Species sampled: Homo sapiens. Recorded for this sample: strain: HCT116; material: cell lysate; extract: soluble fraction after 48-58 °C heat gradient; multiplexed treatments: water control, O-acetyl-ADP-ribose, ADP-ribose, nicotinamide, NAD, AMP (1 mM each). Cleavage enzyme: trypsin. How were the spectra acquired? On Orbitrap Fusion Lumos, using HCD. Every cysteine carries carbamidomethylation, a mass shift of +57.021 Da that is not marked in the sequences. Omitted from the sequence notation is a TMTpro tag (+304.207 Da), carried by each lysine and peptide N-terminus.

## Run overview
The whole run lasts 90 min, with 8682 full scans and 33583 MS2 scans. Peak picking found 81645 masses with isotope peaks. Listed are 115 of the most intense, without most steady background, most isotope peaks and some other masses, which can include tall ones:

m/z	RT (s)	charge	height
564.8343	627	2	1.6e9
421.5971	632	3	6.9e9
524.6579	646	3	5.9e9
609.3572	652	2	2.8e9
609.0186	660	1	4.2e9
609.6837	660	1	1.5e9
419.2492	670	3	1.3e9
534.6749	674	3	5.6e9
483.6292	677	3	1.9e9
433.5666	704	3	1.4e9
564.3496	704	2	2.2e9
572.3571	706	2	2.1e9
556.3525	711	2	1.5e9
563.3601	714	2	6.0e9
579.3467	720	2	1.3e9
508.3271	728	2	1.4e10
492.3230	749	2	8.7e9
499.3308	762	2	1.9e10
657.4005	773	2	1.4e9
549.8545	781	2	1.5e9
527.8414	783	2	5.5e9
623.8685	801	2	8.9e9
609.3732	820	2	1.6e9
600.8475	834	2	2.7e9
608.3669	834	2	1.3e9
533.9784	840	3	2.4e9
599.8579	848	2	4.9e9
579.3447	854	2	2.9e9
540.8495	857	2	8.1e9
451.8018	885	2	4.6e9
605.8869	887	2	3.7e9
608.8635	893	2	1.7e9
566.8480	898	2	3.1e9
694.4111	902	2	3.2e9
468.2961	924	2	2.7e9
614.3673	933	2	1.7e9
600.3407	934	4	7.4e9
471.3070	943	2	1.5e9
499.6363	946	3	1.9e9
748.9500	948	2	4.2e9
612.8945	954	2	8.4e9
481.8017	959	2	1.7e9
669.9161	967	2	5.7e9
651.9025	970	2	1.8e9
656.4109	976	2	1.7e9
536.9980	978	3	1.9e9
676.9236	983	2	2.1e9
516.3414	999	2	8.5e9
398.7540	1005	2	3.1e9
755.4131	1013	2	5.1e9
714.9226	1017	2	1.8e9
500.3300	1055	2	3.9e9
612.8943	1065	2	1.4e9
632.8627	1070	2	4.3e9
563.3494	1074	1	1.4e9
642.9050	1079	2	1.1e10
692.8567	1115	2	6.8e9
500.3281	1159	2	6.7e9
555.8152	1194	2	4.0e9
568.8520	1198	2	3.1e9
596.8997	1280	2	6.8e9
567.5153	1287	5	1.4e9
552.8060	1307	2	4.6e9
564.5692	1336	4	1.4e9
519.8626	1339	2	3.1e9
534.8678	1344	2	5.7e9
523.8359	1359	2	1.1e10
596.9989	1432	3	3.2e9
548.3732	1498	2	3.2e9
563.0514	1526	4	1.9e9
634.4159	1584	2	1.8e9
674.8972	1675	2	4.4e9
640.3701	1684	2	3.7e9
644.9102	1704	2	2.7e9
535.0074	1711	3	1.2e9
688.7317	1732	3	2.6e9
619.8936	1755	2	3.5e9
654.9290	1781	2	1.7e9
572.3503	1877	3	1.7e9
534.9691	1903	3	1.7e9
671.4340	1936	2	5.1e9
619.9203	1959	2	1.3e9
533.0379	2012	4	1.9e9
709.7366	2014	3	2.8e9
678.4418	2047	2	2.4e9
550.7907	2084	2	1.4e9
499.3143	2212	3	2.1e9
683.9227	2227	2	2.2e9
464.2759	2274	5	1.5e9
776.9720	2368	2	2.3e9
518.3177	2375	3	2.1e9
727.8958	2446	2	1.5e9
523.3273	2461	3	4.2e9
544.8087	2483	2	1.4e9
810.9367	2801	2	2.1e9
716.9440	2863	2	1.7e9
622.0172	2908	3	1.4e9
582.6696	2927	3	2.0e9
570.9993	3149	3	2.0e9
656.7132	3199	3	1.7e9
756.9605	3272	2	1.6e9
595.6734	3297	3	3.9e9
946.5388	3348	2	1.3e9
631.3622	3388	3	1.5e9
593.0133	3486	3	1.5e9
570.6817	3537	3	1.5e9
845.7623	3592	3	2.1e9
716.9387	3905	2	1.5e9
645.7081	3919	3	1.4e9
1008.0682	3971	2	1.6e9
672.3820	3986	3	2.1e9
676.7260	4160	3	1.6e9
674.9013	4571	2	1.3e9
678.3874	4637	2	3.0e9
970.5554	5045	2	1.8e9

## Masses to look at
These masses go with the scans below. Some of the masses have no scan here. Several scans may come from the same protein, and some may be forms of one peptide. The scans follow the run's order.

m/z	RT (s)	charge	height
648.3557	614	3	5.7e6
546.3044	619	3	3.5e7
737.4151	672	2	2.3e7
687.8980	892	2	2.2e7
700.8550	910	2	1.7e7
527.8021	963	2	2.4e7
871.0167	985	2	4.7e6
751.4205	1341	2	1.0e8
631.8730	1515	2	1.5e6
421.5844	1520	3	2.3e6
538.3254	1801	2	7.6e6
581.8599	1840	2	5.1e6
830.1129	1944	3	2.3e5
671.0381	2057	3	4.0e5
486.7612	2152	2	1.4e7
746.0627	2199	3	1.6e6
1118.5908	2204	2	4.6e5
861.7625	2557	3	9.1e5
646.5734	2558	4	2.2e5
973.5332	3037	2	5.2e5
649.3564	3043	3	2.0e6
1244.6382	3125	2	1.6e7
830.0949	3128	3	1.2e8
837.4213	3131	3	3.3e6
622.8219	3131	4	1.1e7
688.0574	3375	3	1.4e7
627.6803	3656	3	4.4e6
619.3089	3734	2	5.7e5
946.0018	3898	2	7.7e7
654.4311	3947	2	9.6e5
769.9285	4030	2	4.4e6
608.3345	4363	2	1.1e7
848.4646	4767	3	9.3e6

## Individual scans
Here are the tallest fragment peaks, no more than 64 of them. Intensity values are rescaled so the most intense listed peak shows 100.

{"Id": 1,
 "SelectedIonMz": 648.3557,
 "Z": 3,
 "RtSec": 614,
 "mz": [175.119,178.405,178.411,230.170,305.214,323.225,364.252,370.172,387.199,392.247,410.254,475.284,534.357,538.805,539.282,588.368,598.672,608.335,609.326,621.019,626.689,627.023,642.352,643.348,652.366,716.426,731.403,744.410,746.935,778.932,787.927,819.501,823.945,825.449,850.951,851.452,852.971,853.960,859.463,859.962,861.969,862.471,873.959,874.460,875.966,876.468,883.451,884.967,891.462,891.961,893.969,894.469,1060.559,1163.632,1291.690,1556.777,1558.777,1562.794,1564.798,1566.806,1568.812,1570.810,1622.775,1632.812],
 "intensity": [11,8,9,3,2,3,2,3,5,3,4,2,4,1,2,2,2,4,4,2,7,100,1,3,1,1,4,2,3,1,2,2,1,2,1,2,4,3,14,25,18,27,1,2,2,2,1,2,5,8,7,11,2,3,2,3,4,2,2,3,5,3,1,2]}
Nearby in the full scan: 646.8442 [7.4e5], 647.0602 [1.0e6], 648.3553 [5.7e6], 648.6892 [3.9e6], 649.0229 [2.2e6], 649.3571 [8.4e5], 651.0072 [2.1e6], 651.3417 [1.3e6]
Sequence: SM[Oxidation]IQSQEKPDR (high, 90%)
Source protein: Aspartate--tRNA ligase, cytoplasmic (DARS1, P14868)
Assigned peaks:
- p-CH4SO^3+, 627.02
- y1, 175.12
- y3, 387.20
- y4^2+, 410.25
- y7, 1163.63
- y3-NH3, 370.17
- b1, 392.25
- b10-NH3^2+, 876.47
- y8, 1291.69
- a1, 364.25
- b10^2+, 884.97
- tag ion, 305.21
- b10-H2O^2+, 875.97
- b7-CH4SO, 1060.56
- b3-CH4SO, 588.37
- b2-CH4SO, 475.28
- b2, 539.28
- y4, 819.50
- y6^2+, 538.81
- b8^2+, 778.93
- b3, 652.37
- b4-CH4SO, 716.43
- p-H2O^3+, 642.35

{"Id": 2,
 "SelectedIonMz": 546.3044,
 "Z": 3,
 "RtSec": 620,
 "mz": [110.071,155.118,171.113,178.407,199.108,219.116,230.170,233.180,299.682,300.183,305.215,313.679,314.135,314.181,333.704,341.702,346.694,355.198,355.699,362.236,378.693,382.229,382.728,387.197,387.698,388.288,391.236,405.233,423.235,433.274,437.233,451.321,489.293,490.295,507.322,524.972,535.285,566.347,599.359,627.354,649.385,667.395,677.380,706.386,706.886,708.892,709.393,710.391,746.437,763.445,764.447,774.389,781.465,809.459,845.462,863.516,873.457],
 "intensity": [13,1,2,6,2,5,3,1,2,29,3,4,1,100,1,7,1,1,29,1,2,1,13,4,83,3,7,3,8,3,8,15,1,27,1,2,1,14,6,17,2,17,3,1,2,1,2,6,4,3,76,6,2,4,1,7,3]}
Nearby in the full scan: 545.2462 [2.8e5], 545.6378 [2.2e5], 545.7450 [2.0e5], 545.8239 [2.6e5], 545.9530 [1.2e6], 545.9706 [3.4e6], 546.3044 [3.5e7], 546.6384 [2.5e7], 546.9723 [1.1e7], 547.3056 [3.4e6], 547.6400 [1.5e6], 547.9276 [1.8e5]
Sequence: GAGHM[Oxidation]VPTDK (very high, 99%)
Source protein: Lysosomal protective protein (CTSA, P10619)
Assigned peaks:
- b4^2+, 314.18
- b5^2+, 387.70
- y4, 764.45
- b3, 490.30
- b4, 627.35
- y3, 667.40
- y1, 451.32
- y2, 566.35
- y4^2+, 382.73
- imm(H), 110.07
- b6^2+, 437.23
- y5, 863.52
- b5-CH4SO, 710.39
- b5, 774.39
- a4, 599.36
- y4-H2O, 746.44
- b6-CH4SO, 809.46
- tag ion, 305.22
- b2, 433.27
- b6, 873.46
- internal-PT-CO, 171.11
- p-CH4SO^3+, 524.97
- internal-PT, 199.11
- y3-H2O, 649.39
- b5-H2O^2+, 378.69
- a6, 845.46
- internal-PTD, 314.14
- b1, 362.24

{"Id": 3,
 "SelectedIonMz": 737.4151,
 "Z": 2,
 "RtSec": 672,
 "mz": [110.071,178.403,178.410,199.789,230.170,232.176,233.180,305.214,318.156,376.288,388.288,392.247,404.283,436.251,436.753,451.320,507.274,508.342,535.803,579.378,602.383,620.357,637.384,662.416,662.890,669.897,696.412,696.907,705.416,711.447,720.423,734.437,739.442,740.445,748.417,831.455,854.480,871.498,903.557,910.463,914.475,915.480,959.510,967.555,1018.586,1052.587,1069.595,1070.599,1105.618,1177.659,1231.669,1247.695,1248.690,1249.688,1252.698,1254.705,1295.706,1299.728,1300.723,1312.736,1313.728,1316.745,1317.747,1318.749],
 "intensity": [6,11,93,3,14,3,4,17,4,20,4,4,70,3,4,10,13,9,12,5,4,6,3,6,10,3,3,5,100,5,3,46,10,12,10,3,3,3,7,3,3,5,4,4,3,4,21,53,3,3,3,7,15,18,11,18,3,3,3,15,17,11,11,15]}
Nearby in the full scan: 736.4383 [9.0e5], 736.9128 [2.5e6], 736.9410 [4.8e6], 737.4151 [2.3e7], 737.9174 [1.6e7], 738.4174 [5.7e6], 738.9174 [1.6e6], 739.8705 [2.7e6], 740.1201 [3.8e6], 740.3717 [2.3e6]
Sequence: SDLQM[Oxidation]QK (high, 90%)
Source protein: Probable rRNA-processing protein EBP2 (EBNA1BP2, Q99848)
Assigned peaks:
- p-CH4SO^2+, 705.42
- tag ion, 305.21
- b2, 507.27
- y1, 451.32
- b4, 748.42
- y5-CH4SO, 903.56
- y3-CH4SO, 662.42
- b3, 620.36
- y2, 579.38
- b1, 392.25
- y5, 967.56
- b6-CH4SO, 959.51
- y4, 854.48
- y6-CH4SO, 1018.59
- b5-CH4SO, 831.46
- a4, 720.42

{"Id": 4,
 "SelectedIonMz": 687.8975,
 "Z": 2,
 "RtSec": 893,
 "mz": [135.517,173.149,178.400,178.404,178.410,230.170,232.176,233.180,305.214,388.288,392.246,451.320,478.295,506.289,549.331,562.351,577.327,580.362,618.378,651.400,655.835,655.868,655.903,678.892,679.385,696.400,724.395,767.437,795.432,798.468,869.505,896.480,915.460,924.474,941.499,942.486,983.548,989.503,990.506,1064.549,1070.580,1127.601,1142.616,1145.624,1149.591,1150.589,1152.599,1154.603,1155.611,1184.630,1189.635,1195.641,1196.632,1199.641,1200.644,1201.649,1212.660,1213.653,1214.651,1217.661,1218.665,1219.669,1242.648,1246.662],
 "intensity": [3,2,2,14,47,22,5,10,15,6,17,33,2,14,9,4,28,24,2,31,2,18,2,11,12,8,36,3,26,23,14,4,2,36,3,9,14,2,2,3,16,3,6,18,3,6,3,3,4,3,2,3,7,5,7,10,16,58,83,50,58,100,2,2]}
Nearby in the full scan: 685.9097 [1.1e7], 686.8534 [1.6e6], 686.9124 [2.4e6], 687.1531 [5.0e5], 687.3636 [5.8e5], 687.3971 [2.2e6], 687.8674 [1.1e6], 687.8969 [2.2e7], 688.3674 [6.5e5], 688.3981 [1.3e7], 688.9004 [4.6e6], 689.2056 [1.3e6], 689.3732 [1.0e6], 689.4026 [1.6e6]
Sequence: SNAFAEK (very high, 99%)
Source protein: Lysocardiolipin acyltransferase 1 (LCLAT1, Q6UWP7)
Assigned peaks:
- b4, 724.40
- b6, 924.47
- y1, 451.32
- y3, 651.40
- b3, 577.33
- b5, 795.43
- y2, 580.36
- y4, 798.47
- b1, 392.25
- tag ion, 305.21
- b2, 506.29
- y5, 869.51
- y6, 983.55
- p-NH3^2+, 679.39
- p-H2O^2+, 678.89
- a3, 549.33
- a4, 696.40
- a6, 896.48
- y2-H2O, 562.35
- a5, 767.44
- a2, 478.30

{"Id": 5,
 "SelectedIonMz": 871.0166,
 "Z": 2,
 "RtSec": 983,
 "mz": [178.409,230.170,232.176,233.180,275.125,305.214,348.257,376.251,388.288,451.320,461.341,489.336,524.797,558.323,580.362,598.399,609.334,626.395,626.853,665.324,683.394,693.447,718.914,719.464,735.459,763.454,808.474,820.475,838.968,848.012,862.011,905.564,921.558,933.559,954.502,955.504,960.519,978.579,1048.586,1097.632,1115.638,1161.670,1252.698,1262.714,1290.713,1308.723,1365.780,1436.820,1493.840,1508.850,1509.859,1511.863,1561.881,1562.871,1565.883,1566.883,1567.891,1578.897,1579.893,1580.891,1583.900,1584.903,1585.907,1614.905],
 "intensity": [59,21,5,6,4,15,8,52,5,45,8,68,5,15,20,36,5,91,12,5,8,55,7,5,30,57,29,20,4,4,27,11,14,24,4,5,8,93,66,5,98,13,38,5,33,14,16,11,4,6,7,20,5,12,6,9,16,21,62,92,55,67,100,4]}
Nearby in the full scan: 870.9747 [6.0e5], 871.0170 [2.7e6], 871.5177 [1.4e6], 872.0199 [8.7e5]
Sequence: ALHHGIDLEK (very high, 99%)
Source protein: Aspartate--tRNA ligase, cytoplasmic (DARS1, P14868)
Assigned peaks:
- y7, 1115.64
- y6, 978.58
- b3, 626.40
- b2, 489.34
- b7, 1048.59
- b4, 763.45
- y3, 693.45
- b1, 376.25
- y1, 451.32
- y8, 1252.70
- a3, 598.40
- b9, 1290.71
- a4, 735.46
- y4, 808.47
- p-H2O^2+, 862.01
- b6, 933.56
- y2, 580.36
- b5, 820.48
- y9, 1365.78
- tag ion, 305.21
- y7^2+, 558.32
- y5, 921.56
- b8, 1161.67
- y8^2+, 626.85
- a6, 905.56
- a1, 348.26
- y9^2+, 683.39
- a2, 461.34
- b7^2+, 524.80
- y7-H2O, 1097.63
- a9, 1262.71
- internal-HH, 275.13

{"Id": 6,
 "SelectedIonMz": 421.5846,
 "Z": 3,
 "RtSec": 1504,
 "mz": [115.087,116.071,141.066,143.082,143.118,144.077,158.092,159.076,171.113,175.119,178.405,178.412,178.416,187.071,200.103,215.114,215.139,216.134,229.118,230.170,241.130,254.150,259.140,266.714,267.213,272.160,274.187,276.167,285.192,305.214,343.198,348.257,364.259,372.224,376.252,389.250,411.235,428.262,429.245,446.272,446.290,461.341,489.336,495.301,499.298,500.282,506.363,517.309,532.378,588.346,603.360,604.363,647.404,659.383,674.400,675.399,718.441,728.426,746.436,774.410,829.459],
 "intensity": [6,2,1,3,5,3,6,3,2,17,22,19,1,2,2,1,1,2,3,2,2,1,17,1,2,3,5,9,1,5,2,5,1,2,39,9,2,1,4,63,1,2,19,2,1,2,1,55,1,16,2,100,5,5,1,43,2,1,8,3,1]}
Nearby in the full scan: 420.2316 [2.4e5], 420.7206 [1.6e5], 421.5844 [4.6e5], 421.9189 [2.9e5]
Sequence: ALDAAAGITR (very high, 99%)
Source protein: Receptor expression-enhancing protein 6 (REEP6, Q96HR9)
Assigned peaks:
- b3, 604.36
- y4, 446.27
- y5, 517.31
- b4, 675.40
- b1, 376.25
- b2, 489.34
- y2-NH3, 259.14
- y1, 175.12
- y6, 588.35
- y3, 389.25
- y2, 276.17
- b5, 746.44
- internal-AA-CO, 115.09
- y1-NH3, 158.09
- y7, 659.38
- internal-GI-CO, 143.12
- a1, 348.26
- tag ion, 305.21
- a4, 647.40
- y4-NH3, 429.25
- internal-DA-CO, 159.08
- internal-AA, 143.08
- internal-GIT, 272.16
- y8, 774.41
- internal-LD, 229.12
- internal-GI, 171.11
- a2, 461.34
- y5-NH3, 500.28
- internal-AGIT, 343.20
- y3-NH3, 372.22
- internal-DA, 187.07
- internal-AAG, 200.10
- a5, 718.44
- internal-GIT-H2O, 254.15
- b5-H2O, 728.43
- y5-H2O, 499.30
- y4-H2O, 428.26
- internal-IT, 215.14

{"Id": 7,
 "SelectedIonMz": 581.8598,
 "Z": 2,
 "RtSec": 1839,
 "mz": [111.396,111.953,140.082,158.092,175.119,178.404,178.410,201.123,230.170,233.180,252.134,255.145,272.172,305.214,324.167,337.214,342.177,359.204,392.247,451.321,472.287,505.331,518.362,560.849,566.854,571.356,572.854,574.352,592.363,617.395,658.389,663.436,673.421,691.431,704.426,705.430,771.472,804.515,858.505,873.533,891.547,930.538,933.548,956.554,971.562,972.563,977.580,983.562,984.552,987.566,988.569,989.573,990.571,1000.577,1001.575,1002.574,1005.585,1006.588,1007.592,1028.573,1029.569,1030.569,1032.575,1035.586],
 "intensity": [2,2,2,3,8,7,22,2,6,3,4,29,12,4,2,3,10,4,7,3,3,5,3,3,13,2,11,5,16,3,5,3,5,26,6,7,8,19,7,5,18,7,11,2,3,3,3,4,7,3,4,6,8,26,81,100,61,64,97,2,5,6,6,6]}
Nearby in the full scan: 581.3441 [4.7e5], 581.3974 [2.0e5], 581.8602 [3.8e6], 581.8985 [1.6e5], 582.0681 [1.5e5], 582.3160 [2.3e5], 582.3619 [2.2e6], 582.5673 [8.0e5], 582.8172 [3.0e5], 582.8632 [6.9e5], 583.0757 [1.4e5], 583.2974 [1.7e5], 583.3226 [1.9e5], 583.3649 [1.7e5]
Sequence: SLSVLSPR (very high, 99%)
Source protein: Smoothelin (SMTN, P53814)
Assigned peaks:
- y2-NH3, 255.15
- b4, 691.43
- b5, 804.52
- b6, 891.55
- b3, 592.36
- y2, 272.17
- p-H2O^2+, 572.85
- y3-NH3, 342.18
- y1, 175.12
- y7, 771.47
- b1, 392.25
- b4-H2O, 673.42
- b6-H2O, 873.53
- b2, 505.33
- y6, 658.39
- b3-H2O, 574.35
- y3, 359.20
- tag ion, 305.21
- a4, 663.44
- y4, 472.29
- y1-NH3, 158.09
- y5, 571.36

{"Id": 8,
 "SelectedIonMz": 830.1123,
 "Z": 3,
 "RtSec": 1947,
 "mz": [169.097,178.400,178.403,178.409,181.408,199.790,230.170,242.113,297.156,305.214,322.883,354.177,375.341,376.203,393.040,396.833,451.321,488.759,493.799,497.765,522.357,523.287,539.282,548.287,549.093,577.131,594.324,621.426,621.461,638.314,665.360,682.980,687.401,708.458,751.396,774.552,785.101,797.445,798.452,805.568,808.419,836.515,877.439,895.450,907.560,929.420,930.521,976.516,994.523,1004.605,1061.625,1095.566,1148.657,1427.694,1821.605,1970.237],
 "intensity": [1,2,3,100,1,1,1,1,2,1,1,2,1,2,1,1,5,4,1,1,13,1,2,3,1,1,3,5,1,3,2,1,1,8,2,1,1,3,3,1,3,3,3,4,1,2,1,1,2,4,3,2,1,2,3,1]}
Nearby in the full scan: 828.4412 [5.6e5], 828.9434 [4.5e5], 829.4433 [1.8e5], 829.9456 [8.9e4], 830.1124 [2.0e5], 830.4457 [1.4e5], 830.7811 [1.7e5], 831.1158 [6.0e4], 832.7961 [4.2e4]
Sequence: M[Oxidation]ADIGSVTSSASGPAQSVAK (very high, 99%)
Source protein: RRP12-like protein (RRP12, Q5JTH9)
Assigned peaks:
- y2, 522.36
- y4, 708.46
- y1, 451.32
- y3, 621.43
- b6, 895.45
- y7, 1004.61
- b6-H2O, 877.44
- y5, 836.52
- y8, 1061.63
- b5, 808.42
- y14^2+, 797.45
- b3, 638.31
- internal-PAQ, 297.16
- b4, 751.40
- b12, 1427.69
- internal-GPAQ, 354.18
- b7, 994.52
- b8, 1095.57
- y9, 1148.66
- b7-CH4SO, 930.52
- y7-H2O^2+, 493.80
- y6, 907.56
- b2, 523.29
- tag ion, 305.21
- b7-H2O, 976.52
- b4-CH4SO, 687.40
- internal-SGP, 242.11

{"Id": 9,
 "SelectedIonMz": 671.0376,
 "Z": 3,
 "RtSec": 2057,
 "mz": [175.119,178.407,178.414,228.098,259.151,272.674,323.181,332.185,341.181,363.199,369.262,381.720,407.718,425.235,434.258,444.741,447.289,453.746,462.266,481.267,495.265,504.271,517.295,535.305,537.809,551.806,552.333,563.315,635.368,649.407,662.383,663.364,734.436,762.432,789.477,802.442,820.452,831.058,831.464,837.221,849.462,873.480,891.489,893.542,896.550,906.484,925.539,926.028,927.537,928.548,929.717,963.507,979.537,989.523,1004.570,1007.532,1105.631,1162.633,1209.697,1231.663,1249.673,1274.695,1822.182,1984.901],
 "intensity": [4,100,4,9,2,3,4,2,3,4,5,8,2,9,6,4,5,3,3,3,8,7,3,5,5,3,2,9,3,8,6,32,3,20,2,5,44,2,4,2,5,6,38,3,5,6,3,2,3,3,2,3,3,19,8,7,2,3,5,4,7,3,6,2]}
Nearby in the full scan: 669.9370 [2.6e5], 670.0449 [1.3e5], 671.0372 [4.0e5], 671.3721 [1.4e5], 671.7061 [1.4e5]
Sequence: ETQVSGTLAGTVTVTSR (very high, 99%)
Source protein: Nectin-2 (NECTIN2, Q92692)
Assigned peaks:
- y8, 820.45
- y9, 891.49
- b3, 663.36
- b4, 762.43
- b7-H2O, 989.52
- y5, 563.32
- y10, 1004.57
- b7, 1007.53
- y13, 1249.67
- y6, 662.38
- y9-H2O, 873.48
- b1, 434.26
- b6, 906.48
- b2, 535.31
- y8-H2O, 802.44
- b5, 849.46
- y3, 363.20
- y1, 175.12
- y6-NH3^2+, 323.18
- a4, 734.44
- b2-H2O, 517.30
- a7, 979.54
- y4, 462.27
- a3, 635.37
- y12, 1162.63
- y11, 1105.63

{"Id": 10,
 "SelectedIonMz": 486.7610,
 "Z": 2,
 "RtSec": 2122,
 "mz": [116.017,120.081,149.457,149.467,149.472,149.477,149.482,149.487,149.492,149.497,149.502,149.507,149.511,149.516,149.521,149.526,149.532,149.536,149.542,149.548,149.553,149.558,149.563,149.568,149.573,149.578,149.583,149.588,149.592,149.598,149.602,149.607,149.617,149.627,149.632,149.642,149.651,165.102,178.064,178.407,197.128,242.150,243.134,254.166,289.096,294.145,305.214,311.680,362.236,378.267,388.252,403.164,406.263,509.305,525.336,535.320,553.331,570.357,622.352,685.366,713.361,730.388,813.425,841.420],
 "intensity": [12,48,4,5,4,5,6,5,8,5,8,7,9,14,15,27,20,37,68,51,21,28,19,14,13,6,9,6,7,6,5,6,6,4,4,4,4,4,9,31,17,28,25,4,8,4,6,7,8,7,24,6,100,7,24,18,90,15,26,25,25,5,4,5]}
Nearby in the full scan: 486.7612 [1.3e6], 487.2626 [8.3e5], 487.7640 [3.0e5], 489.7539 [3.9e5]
Sequence: unassigned

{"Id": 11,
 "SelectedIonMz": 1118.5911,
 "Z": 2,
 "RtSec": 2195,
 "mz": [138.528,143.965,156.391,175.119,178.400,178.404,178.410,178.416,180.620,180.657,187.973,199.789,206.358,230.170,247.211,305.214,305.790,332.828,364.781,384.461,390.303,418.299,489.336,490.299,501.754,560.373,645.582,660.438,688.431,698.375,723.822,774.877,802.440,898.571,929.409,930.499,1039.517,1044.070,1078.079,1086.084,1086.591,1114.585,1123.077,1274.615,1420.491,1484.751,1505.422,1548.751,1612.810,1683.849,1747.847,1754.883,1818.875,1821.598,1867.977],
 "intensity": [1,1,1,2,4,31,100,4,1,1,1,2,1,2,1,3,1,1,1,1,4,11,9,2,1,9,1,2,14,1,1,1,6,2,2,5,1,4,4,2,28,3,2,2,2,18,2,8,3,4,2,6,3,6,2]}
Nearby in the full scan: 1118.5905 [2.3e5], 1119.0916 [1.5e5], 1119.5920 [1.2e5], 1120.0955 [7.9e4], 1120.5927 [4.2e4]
Sequence: LAAQPLCM[Oxidation]TQPTASGTLR (high, 90%)
Source protein: Rhotekin (RTKN, Q9BST9)
Assigned peaks:
- p-CH4SO^2+, 1086.59
- y14-CH4SO, 1484.75
- b4, 688.43
- b1, 418.30
- b3, 560.37
- b2, 489.34
- y14, 1548.75
- y8, 802.44
- y17-CH4SO, 1754.88
- y9, 930.50
- a1, 390.30
- y16-CH4SO, 1683.85
- y17, 1818.88
- tag ion, 305.21
- y15-CH4SO, 1612.81
- y11-CH4SO, 1114.59
- y16, 1747.85
- b6, 898.57
- y12-CH4SO, 1274.62
- a4, 660.44
- y1, 175.12
- y14^2+, 774.88

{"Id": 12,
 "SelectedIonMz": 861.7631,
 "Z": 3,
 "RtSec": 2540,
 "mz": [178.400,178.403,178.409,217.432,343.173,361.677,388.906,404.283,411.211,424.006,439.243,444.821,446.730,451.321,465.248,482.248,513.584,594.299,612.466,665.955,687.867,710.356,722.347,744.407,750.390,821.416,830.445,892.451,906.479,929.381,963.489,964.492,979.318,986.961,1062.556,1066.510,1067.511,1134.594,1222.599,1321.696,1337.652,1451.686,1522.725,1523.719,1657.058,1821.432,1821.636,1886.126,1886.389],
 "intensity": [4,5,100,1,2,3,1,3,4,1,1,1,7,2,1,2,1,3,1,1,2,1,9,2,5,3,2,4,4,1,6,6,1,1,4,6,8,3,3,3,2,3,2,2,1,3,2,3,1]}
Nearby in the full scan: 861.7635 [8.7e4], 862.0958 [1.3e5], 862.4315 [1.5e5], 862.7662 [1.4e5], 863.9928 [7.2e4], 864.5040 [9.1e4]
Sequence: CAGEVAAVANNGVCGVGVAYNAR (very high, 99%)
Source protein: Furin (FURIN, P09958)
Assigned peaks:
- b4, 722.35
- b7 isotope, 964.49
- y10, 1066.51
- b7, 963.49
- y7, 750.39
- b6, 892.45
- b8, 1062.56
- y9, 906.48
- b5, 821.42
- y5, 594.30
- y12, 1222.60
- y3-NH3, 343.17
- b1, 465.25

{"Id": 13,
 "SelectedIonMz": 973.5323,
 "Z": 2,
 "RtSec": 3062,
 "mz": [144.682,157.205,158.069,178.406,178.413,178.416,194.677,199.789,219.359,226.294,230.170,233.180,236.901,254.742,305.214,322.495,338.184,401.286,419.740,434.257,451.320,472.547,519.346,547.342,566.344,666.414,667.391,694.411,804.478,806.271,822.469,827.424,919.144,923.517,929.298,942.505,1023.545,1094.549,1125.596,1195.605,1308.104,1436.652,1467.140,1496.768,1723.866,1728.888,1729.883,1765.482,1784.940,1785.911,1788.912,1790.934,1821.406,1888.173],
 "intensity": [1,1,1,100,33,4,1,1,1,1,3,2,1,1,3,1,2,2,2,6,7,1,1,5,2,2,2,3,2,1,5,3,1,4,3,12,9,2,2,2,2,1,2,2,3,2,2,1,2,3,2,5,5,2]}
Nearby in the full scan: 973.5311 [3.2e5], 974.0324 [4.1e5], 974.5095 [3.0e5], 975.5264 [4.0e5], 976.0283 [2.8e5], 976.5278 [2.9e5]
Sequence: ELFQTPVCTDK (very high, 99%)
Source protein: Proliferation marker protein Ki-67 (MKI67, P46013)
Assigned peaks:
- y6, 1023.55
- y1, 451.32
- b1, 434.26
- b4, 822.47
- b2, 547.34
- b5, 923.52
- y4, 827.42
- tag ion, 305.21
- b3, 694.41
- y3, 667.39
- a3, 666.41
- y2, 566.34
- a2, 519.35

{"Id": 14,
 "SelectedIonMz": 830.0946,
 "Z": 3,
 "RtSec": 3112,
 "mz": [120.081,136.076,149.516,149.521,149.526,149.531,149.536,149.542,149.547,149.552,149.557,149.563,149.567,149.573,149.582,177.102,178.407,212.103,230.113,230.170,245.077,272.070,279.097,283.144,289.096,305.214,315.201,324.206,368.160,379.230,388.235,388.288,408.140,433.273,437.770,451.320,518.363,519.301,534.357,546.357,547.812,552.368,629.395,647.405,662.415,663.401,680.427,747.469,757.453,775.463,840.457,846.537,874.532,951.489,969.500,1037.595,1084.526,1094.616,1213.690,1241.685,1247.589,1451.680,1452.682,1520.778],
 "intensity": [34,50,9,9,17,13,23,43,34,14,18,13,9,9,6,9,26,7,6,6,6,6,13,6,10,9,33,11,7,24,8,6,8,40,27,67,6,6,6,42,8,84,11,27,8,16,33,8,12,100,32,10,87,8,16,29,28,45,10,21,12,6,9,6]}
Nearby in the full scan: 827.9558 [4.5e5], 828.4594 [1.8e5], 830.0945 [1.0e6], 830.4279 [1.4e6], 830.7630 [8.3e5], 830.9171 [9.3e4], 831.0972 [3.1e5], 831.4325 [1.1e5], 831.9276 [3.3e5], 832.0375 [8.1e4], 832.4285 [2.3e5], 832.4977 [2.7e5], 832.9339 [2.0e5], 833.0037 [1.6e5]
Sequence: QITQVYGFYDECQTK (very high, 99%)
Source protein: Serine/threonine-protein phosphatase 6 catalytic subunit (PPP6C, O00743)
Assigned peaks:
- b4, 775.46
- b5, 874.53
- y2, 552.37
- y1, 451.32
- imm(Y), 136.08
- b7, 1094.62
- b2, 546.36
- b1, 433.27
- imm(F), 120.08
- y3, 680.43
- y4, 840.46
- b6, 1037.60
- y6, 1084.53
- b3, 647.41
- b8, 1241.69
- y3-NH3, 663.40
- y5, 969.50
- internal-YD, 279.10
- b4-H2O, 757.45
- y7, 1247.59
- b3-H2O, 629.40
- internal-CQ, 289.10
- a5, 846.54
- a8, 1213.69
- tag ion, 305.21
- y9 isotope, 1452.68
- a4, 747.47
- y5-H2O, 951.49
- internal-YDE, 408.14
- y3-H2O, 662.42
- internal-YGF, 368.16
- internal-TQ-H2O, 212.10
- internal-TQ, 230.11
- internal-DE, 245.08
- a2, 518.36
- y2-H2O, 534.36
- y9, 1451.68

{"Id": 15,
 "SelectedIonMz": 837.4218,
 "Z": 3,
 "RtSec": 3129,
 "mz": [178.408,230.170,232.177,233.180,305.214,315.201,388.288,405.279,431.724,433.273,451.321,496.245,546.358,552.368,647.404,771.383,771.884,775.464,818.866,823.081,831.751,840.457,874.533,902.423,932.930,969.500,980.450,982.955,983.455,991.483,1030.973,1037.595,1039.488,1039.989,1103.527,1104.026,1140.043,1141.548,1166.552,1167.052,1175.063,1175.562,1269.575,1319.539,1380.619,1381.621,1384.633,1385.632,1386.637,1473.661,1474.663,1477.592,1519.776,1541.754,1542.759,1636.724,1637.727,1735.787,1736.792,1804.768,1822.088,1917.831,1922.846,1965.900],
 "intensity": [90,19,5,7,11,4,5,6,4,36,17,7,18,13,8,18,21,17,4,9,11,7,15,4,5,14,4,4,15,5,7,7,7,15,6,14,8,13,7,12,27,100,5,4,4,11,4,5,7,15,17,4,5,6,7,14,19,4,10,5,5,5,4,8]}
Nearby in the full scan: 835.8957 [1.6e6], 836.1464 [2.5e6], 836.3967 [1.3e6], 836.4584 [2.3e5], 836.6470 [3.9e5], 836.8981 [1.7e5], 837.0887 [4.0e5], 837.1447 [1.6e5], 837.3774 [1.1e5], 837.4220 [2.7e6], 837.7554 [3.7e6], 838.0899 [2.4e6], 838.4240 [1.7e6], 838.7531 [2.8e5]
Relative to scan 14, the neutral mass is about 21.98 Da heavier. Recurring here: scan 14's b2, b3, b4, b5, b6, y1, y2 and y4. Moved by the same mass: scan 14's y5 to 991.48, y7 to 1269.58, y9 to 1473.66.
Sequence: QITQVYGFYDECQTK, carrying a sodium ion in place of a proton (+21.982 Da) at an undetermined site (high, 90%)
Source protein: Serine/threonine-protein phosphatase 6 catalytic subunit (PPP6C, O00743)
Assigned peaks:
- b1, 433.27
- y10 isotope, 1637.73
- b2, 546.36
- y9 isotope, 1474.66
- b4, 775.46
- y1, 451.32
- y9, 1473.66
- y14^2+ isotope, 1039.99
- b5, 874.53
- y10, 1636.72
- y2, 552.37
- tag ion, 305.21
- p-NH3^3+, 831.75
- b3, 647.40
- y4, 840.46
- y5^2+, 496.25
- b6, 1037.60
- y14-NH3^2+, 1030.97
- y14^2+, 1039.49
- a1, 405.28
- y7, 1269.58
- b10, 1519.78
- y5, 991.48
- y11, 1735.79
- y13^2+, 982.96
- y10^2+, 818.87

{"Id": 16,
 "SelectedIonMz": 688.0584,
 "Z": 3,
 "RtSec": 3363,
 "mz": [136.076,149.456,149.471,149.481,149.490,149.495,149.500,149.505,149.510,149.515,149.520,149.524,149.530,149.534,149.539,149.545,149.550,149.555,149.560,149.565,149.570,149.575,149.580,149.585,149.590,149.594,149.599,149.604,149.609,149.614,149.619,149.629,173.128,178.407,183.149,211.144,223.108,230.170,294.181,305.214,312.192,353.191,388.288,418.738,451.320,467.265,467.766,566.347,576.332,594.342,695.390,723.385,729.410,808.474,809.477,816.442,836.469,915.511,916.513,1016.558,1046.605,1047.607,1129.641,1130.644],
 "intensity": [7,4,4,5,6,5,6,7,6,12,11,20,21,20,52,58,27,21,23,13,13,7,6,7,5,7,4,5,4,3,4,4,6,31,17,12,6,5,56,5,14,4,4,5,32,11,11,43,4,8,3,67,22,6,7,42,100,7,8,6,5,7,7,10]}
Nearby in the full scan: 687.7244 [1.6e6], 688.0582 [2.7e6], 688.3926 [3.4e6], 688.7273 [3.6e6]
Sequence: STTELPLTVSYDK (very high, 99%)
Source protein: Lipid scramblase CLPTM1L (CLPTM1L, Q96KA5)
Assigned peaks:
- b5, 836.47
- b4, 723.39
- internal-PLT-H2O, 294.18
- y2, 566.35
- y4, 816.44
- y1, 451.32
- y3, 729.41
- internal-PLT, 312.19
- y7 isotope, 1130.64
- y5 isotope, 916.51
- b3, 594.34
- y7, 1129.64
- imm(Y), 136.08
- y5, 915.51
- b7 isotope, 1047.61
- a5, 808.47
- y6, 1016.56
- b7, 1046.61
- tag ion, 305.21
- b3-H2O, 576.33
- a4, 695.39

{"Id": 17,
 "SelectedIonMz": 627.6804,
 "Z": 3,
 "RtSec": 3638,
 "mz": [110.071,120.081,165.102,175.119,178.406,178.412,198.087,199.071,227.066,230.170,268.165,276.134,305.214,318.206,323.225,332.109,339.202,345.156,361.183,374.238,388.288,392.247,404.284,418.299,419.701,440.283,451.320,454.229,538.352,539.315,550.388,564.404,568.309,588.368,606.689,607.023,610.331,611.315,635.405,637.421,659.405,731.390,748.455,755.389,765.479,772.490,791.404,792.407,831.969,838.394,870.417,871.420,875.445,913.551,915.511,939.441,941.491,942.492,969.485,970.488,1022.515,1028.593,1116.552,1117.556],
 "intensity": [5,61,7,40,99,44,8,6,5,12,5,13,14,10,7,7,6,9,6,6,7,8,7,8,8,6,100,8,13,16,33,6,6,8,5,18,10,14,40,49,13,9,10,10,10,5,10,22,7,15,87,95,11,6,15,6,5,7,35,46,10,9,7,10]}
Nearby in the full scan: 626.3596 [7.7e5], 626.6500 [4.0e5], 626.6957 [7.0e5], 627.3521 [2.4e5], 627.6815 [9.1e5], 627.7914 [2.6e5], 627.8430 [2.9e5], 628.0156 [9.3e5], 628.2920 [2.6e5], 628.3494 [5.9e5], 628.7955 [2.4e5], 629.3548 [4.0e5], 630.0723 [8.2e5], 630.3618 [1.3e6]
Sequence: SFSEDVFQSVK (very high, 99%)
Source protein: A-kinase anchor protein 11 (AKAP11, Q9UKA4)
Assigned peaks:
- y1, 451.32
- b5 isotope, 871.42
- b5, 870.42
- imm(F), 120.08
- y3, 637.42
- b6, 969.49
- y2, 550.39
- b2, 539.32
- tag ion, 305.21
- b4, 755.39
- y4, 765.48
- b7 isotope, 1117.56
- y4-NH3, 748.46
- b1, 392.25
- b7, 1116.55
- internal-SED, 332.11
- y4-H2O^2+, 374.24
- a6, 941.49

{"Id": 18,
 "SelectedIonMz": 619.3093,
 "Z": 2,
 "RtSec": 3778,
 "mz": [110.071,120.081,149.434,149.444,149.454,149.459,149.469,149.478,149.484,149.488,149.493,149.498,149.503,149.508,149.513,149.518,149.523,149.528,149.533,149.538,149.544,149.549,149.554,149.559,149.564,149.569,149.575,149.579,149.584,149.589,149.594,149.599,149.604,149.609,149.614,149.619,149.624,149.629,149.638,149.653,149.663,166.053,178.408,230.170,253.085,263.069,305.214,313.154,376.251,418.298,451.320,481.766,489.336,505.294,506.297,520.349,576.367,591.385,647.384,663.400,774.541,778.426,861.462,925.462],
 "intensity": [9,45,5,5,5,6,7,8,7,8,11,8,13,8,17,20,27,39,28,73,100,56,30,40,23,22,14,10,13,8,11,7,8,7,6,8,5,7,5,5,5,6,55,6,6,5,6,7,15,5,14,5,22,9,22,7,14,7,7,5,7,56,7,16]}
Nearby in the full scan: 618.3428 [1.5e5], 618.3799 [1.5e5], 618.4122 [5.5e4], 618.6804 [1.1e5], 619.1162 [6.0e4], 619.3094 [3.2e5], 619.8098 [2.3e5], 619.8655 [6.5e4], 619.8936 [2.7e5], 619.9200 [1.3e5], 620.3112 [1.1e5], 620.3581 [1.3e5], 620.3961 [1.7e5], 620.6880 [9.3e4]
Sequence: AISSDM[Oxidation]FF (very high, 99%)
Source protein: ADP-ribosylation factor GTPase-activating protein 2 (ARFGAP2, Q8N6H7)
Assigned peaks:
- b5, 778.43
- imm(F), 120.08
- b2, 489.34
- b6, 925.46
- b1, 376.25
- b3, 576.37
- b6-CH4SO, 861.46
- y2, 313.15
- tag ion, 305.21
- b4, 663.40

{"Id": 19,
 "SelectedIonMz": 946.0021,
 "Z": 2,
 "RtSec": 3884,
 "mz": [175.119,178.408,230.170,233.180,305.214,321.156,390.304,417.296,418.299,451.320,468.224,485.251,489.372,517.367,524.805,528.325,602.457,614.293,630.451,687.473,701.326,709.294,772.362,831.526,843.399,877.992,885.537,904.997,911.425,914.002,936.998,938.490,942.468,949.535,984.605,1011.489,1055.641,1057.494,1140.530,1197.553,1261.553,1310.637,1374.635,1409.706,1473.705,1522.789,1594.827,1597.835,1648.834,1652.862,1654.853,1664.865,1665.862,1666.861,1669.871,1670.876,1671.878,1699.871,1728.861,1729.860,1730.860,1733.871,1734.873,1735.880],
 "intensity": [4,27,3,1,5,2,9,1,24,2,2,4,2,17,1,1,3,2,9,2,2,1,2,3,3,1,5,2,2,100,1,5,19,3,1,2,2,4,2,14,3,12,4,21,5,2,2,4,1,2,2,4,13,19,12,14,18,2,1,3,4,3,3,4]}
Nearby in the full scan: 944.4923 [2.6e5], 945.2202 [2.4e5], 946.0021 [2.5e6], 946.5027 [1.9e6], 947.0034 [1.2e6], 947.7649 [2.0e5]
Sequence: IVIGM[Oxidation]DVAASEFYR (very high, 99%)
Source protein: Gamma-enolase (ENO2, P09104)
Assigned peaks:
- p-CH4SO^2+, 914.00
- b1, 418.30
- y13-CH4SO, 1409.71
- y8, 942.47
- b2, 517.37
- y11-CH4SO, 1197.55
- y12-CH4SO, 1310.64
- a1, 390.30
- b3, 630.45
- b6-CH4SO, 885.54
- y13, 1473.71
- tag ion, 305.21
- y1, 175.12
- y9, 1057.49
- y3, 485.25
- y12, 1374.64
- y11, 1261.55
- a3, 602.46
- y7, 843.40
- b6, 949.54
- y10-CH4SO, 1140.53
- b4, 687.47
- a2, 489.37
- y2-NH3, 321.16
- y3-NH3, 468.22
- y4, 614.29
- y5, 701.33
- y6, 772.36
- b8-CH4SO, 1055.64
- p-H2O^2+, 937.00
- b7-CH4SO, 984.61

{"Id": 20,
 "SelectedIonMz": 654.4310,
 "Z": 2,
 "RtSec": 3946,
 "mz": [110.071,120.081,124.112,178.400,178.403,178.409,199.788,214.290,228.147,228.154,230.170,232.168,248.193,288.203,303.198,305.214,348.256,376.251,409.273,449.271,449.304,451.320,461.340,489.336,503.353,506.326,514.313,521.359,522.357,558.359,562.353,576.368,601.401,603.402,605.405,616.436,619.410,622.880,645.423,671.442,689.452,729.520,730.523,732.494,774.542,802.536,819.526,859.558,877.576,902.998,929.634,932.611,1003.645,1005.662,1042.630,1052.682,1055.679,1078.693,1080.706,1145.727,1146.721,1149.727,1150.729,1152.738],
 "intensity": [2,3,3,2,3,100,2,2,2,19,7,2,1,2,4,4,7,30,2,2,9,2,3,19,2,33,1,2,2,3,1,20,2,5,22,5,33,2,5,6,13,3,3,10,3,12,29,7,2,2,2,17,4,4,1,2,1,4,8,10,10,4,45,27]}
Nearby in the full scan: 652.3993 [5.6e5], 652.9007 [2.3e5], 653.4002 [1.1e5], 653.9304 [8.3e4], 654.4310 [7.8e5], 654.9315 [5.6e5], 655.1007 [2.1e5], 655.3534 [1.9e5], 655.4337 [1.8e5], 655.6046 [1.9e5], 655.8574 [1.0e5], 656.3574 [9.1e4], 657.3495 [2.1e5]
Sequence: ALSLPAK (very high, 99%)
Source protein: Nucleolar and coiled-body phosphoprotein 1 (NOLC1, Q14978) (or a close relative)
Assigned peaks:
- y3, 619.41
- b1, 376.25
- y5, 819.53
- b3, 576.37
- b2, 489.34
- y6, 932.61
- b4, 689.45
- y4, 732.49
- a1, 348.26
- b4-H2O, 671.44
- p-H2O^2+, 645.42
- tag ion, 305.21
- a2, 461.34
- b3-H2O, 558.36
- y1, 451.32
- y2, 522.36
- y3-H2O, 601.40

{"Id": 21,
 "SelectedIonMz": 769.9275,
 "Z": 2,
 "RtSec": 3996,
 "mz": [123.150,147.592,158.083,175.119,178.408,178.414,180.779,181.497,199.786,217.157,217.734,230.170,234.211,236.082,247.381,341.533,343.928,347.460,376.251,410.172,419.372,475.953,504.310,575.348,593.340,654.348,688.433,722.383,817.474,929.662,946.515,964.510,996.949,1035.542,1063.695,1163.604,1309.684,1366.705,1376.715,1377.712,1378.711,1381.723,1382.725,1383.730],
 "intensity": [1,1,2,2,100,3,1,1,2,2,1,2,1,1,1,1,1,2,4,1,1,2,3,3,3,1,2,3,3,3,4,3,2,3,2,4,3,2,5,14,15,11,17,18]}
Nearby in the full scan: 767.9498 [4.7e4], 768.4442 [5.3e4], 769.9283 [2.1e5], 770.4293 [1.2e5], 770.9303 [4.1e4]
Sequence: AQALEELTGFR (high, 90%)
Source protein: Proliferation marker protein Ki-67 (MKI67, P46013)
Assigned peaks:
- b6, 946.52
- y10, 1163.60
- b1, 376.25
- b3, 575.35
- y6, 722.38
- y8, 964.51
- y5, 593.34
- y9, 1035.54
- b2, 504.31
- b5, 817.47
- y1, 175.12
- b4, 688.43

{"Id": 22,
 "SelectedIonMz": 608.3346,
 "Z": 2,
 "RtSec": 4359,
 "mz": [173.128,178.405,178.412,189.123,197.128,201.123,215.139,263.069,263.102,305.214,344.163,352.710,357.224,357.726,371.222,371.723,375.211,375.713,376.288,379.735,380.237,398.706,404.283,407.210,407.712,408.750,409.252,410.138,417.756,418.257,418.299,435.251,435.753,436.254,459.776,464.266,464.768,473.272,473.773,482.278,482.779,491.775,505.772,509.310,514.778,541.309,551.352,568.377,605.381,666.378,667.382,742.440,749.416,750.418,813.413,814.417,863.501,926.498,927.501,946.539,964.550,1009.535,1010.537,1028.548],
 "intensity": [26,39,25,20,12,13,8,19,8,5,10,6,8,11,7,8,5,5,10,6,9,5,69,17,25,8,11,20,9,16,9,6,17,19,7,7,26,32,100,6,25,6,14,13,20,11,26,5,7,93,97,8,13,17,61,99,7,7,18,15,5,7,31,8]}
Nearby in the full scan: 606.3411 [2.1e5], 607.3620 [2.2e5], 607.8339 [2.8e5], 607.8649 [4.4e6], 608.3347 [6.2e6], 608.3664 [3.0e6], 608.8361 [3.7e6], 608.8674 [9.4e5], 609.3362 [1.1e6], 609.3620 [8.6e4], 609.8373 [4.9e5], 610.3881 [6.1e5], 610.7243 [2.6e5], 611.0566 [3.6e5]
Sequence: VFDM[Oxidation]LTVA (very high, 99%)
Source protein: Serine/threonine-protein phosphatase 6 catalytic subunit (PPP6C, O00743)
Assigned peaks:
- b3, 666.38
- b1, 404.28
- b4, 813.41
- b2, 551.35
- y2, 189.12
- internal-FDM[Oxidation], 410.14
- b4-CH4SO, 749.42
- a1, 376.29
- b6-H2O, 1009.54
- b5, 926.50
- tag ion, 305.21

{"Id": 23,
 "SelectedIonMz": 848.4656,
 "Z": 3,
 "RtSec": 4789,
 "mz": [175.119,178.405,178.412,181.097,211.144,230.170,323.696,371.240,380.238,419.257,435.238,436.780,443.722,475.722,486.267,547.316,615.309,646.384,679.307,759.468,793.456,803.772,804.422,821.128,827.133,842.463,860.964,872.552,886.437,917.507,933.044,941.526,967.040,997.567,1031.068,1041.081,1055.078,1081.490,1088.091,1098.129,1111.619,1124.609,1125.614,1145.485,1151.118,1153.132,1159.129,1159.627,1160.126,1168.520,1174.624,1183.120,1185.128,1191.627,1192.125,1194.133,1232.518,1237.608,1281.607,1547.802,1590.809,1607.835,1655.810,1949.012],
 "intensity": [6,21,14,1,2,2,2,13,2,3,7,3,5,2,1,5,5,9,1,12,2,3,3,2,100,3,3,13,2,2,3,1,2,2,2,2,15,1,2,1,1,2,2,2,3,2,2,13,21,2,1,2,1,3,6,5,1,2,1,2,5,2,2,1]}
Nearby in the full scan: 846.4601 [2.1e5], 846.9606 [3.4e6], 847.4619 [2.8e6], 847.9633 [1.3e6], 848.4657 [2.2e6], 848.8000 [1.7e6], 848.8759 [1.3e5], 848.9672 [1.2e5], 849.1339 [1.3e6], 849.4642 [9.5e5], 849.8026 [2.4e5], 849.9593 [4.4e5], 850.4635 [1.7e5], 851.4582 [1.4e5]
Sequence: NQVIIPLVLSPDRDEDLM[Oxidation]R (very high, 99%)
Source protein: Mediator of RNA polymerase II transcription subunit 8 (MED8, Q96G25)
Assigned peaks:
- p-CH4SO^3+, 827.13
- b16^2+, 1055.08
- b5, 872.55
- y3-CH4SO, 371.24
- b4, 759.47
- b3, 646.38
- y3, 435.24
- y1, 175.12
- b2, 547.32
- y7-CH4SO^2+, 443.72
- y5-CH4SO, 615.31
- b14^2+, 933.04
- b1, 419.26
- p-H2O^3+, 842.46
- y7^2+, 475.72
- y14-CH4SO, 1607.84
- b15^2+, 997.57
- y7-CH4SO, 886.44
- y9-NH3, 1145.49
- y10-NH3, 1232.52
- b18^2+, 1185.13
- y4-CH4SO, 486.27
- y5, 679.31
- b17^2+, 1111.62

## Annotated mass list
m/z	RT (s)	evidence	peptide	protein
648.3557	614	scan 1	SM[Oxidation]IQSQEKPDR	DARS1
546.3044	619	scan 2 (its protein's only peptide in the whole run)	GAGHM[Oxidation]VPTDK	CTSA (rests on one peptide)
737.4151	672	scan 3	SDLQM[Oxidation]QK	EBNA1BP2
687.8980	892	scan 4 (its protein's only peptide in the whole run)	SNAFAEK	LCLAT1 (rests on one peptide)
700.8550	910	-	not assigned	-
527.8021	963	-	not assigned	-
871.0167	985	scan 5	ALHHGIDLEK	DARS1
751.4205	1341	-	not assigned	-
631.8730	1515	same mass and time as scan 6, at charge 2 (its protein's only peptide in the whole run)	ALDAAAGITR	REEP6 (rests on one peptide)
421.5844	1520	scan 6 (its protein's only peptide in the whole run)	ALDAAAGITR	REEP6 (rests on one peptide)
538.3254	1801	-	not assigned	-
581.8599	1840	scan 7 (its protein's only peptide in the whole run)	SLSVLSPR	SMTN (rests on one peptide)
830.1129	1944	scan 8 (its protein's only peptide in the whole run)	M[Oxidation]ADIGSVTSSASGPAQSVAK	RRP12 (rests on one peptide)
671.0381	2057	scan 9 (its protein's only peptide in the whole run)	ETQVSGTLAGTVTVTSR	NECTIN2 (rests on one peptide)
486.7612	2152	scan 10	not assigned	-
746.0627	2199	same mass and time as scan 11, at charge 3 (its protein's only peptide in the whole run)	LAAQPLCM[Oxidation]TQPTASGTLR	RTKN (rests on one peptide)
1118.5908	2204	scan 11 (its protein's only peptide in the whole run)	LAAQPLCM[Oxidation]TQPTASGTLR	RTKN (rests on one peptide)
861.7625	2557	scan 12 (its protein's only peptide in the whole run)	CAGEVAAVANNGVCGVGVAYNAR	FURIN (rests on one peptide)
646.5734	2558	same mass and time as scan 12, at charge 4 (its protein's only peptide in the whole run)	CAGEVAAVANNGVCGVGVAYNAR	FURIN (rests on one peptide)
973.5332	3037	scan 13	ELFQTPVCTDK	MKI67
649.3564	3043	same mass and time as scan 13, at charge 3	ELFQTPVCTDK	MKI67
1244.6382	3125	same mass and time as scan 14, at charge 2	QITQVYGFYDECQTK	PPP6C
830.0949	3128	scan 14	QITQVYGFYDECQTK	PPP6C
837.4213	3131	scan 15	QITQVYGFYDECQTK with a sodium ion in place of a proton (+21.982 Da) (unlocalised)	PPP6C
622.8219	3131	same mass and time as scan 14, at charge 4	QITQVYGFYDECQTK	PPP6C
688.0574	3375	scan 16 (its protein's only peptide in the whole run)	STTELPLTVSYDK	CLPTM1L (rests on one peptide)
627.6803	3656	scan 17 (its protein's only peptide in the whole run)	SFSEDVFQSVK	AKAP11 (rests on one peptide)
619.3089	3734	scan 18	AISSDM[Oxidation]FF	ARFGAP2
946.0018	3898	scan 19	IVIGM[Oxidation]DVAASEFYR	ENO2
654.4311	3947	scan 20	ALSLPAK	NOLC1 (or a close relative)
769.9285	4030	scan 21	AQALEELTGFR	MKI67
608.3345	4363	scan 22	VFDM[Oxidation]LTVA	PPP6C
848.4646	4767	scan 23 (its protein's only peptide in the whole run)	NQVIIPLVLSPDRDEDLM[Oxidation]R	MED8 (rests on one peptide)

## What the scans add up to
- Scans 1 and 5: 2 peptides of Aspartate--tRNA ligase, cytoplasmic (DARS1, P14868). These scans cover residues 33-43 and 442-451 of its 501 residues.
- Scans 13 and 21: 2 peptides of Proliferation marker protein Ki-67 (MKI67, P46013). These scans cover residues 1472-1482 and 1826-1836 of its 3256 residues.
- Scans 14, 15 and 22: 2 peptides of Serine/threonine-protein phosphatase 6 catalytic subunit (PPP6C, O00743). These scans cover residues 118-132 and 145-152 of its 305 residues.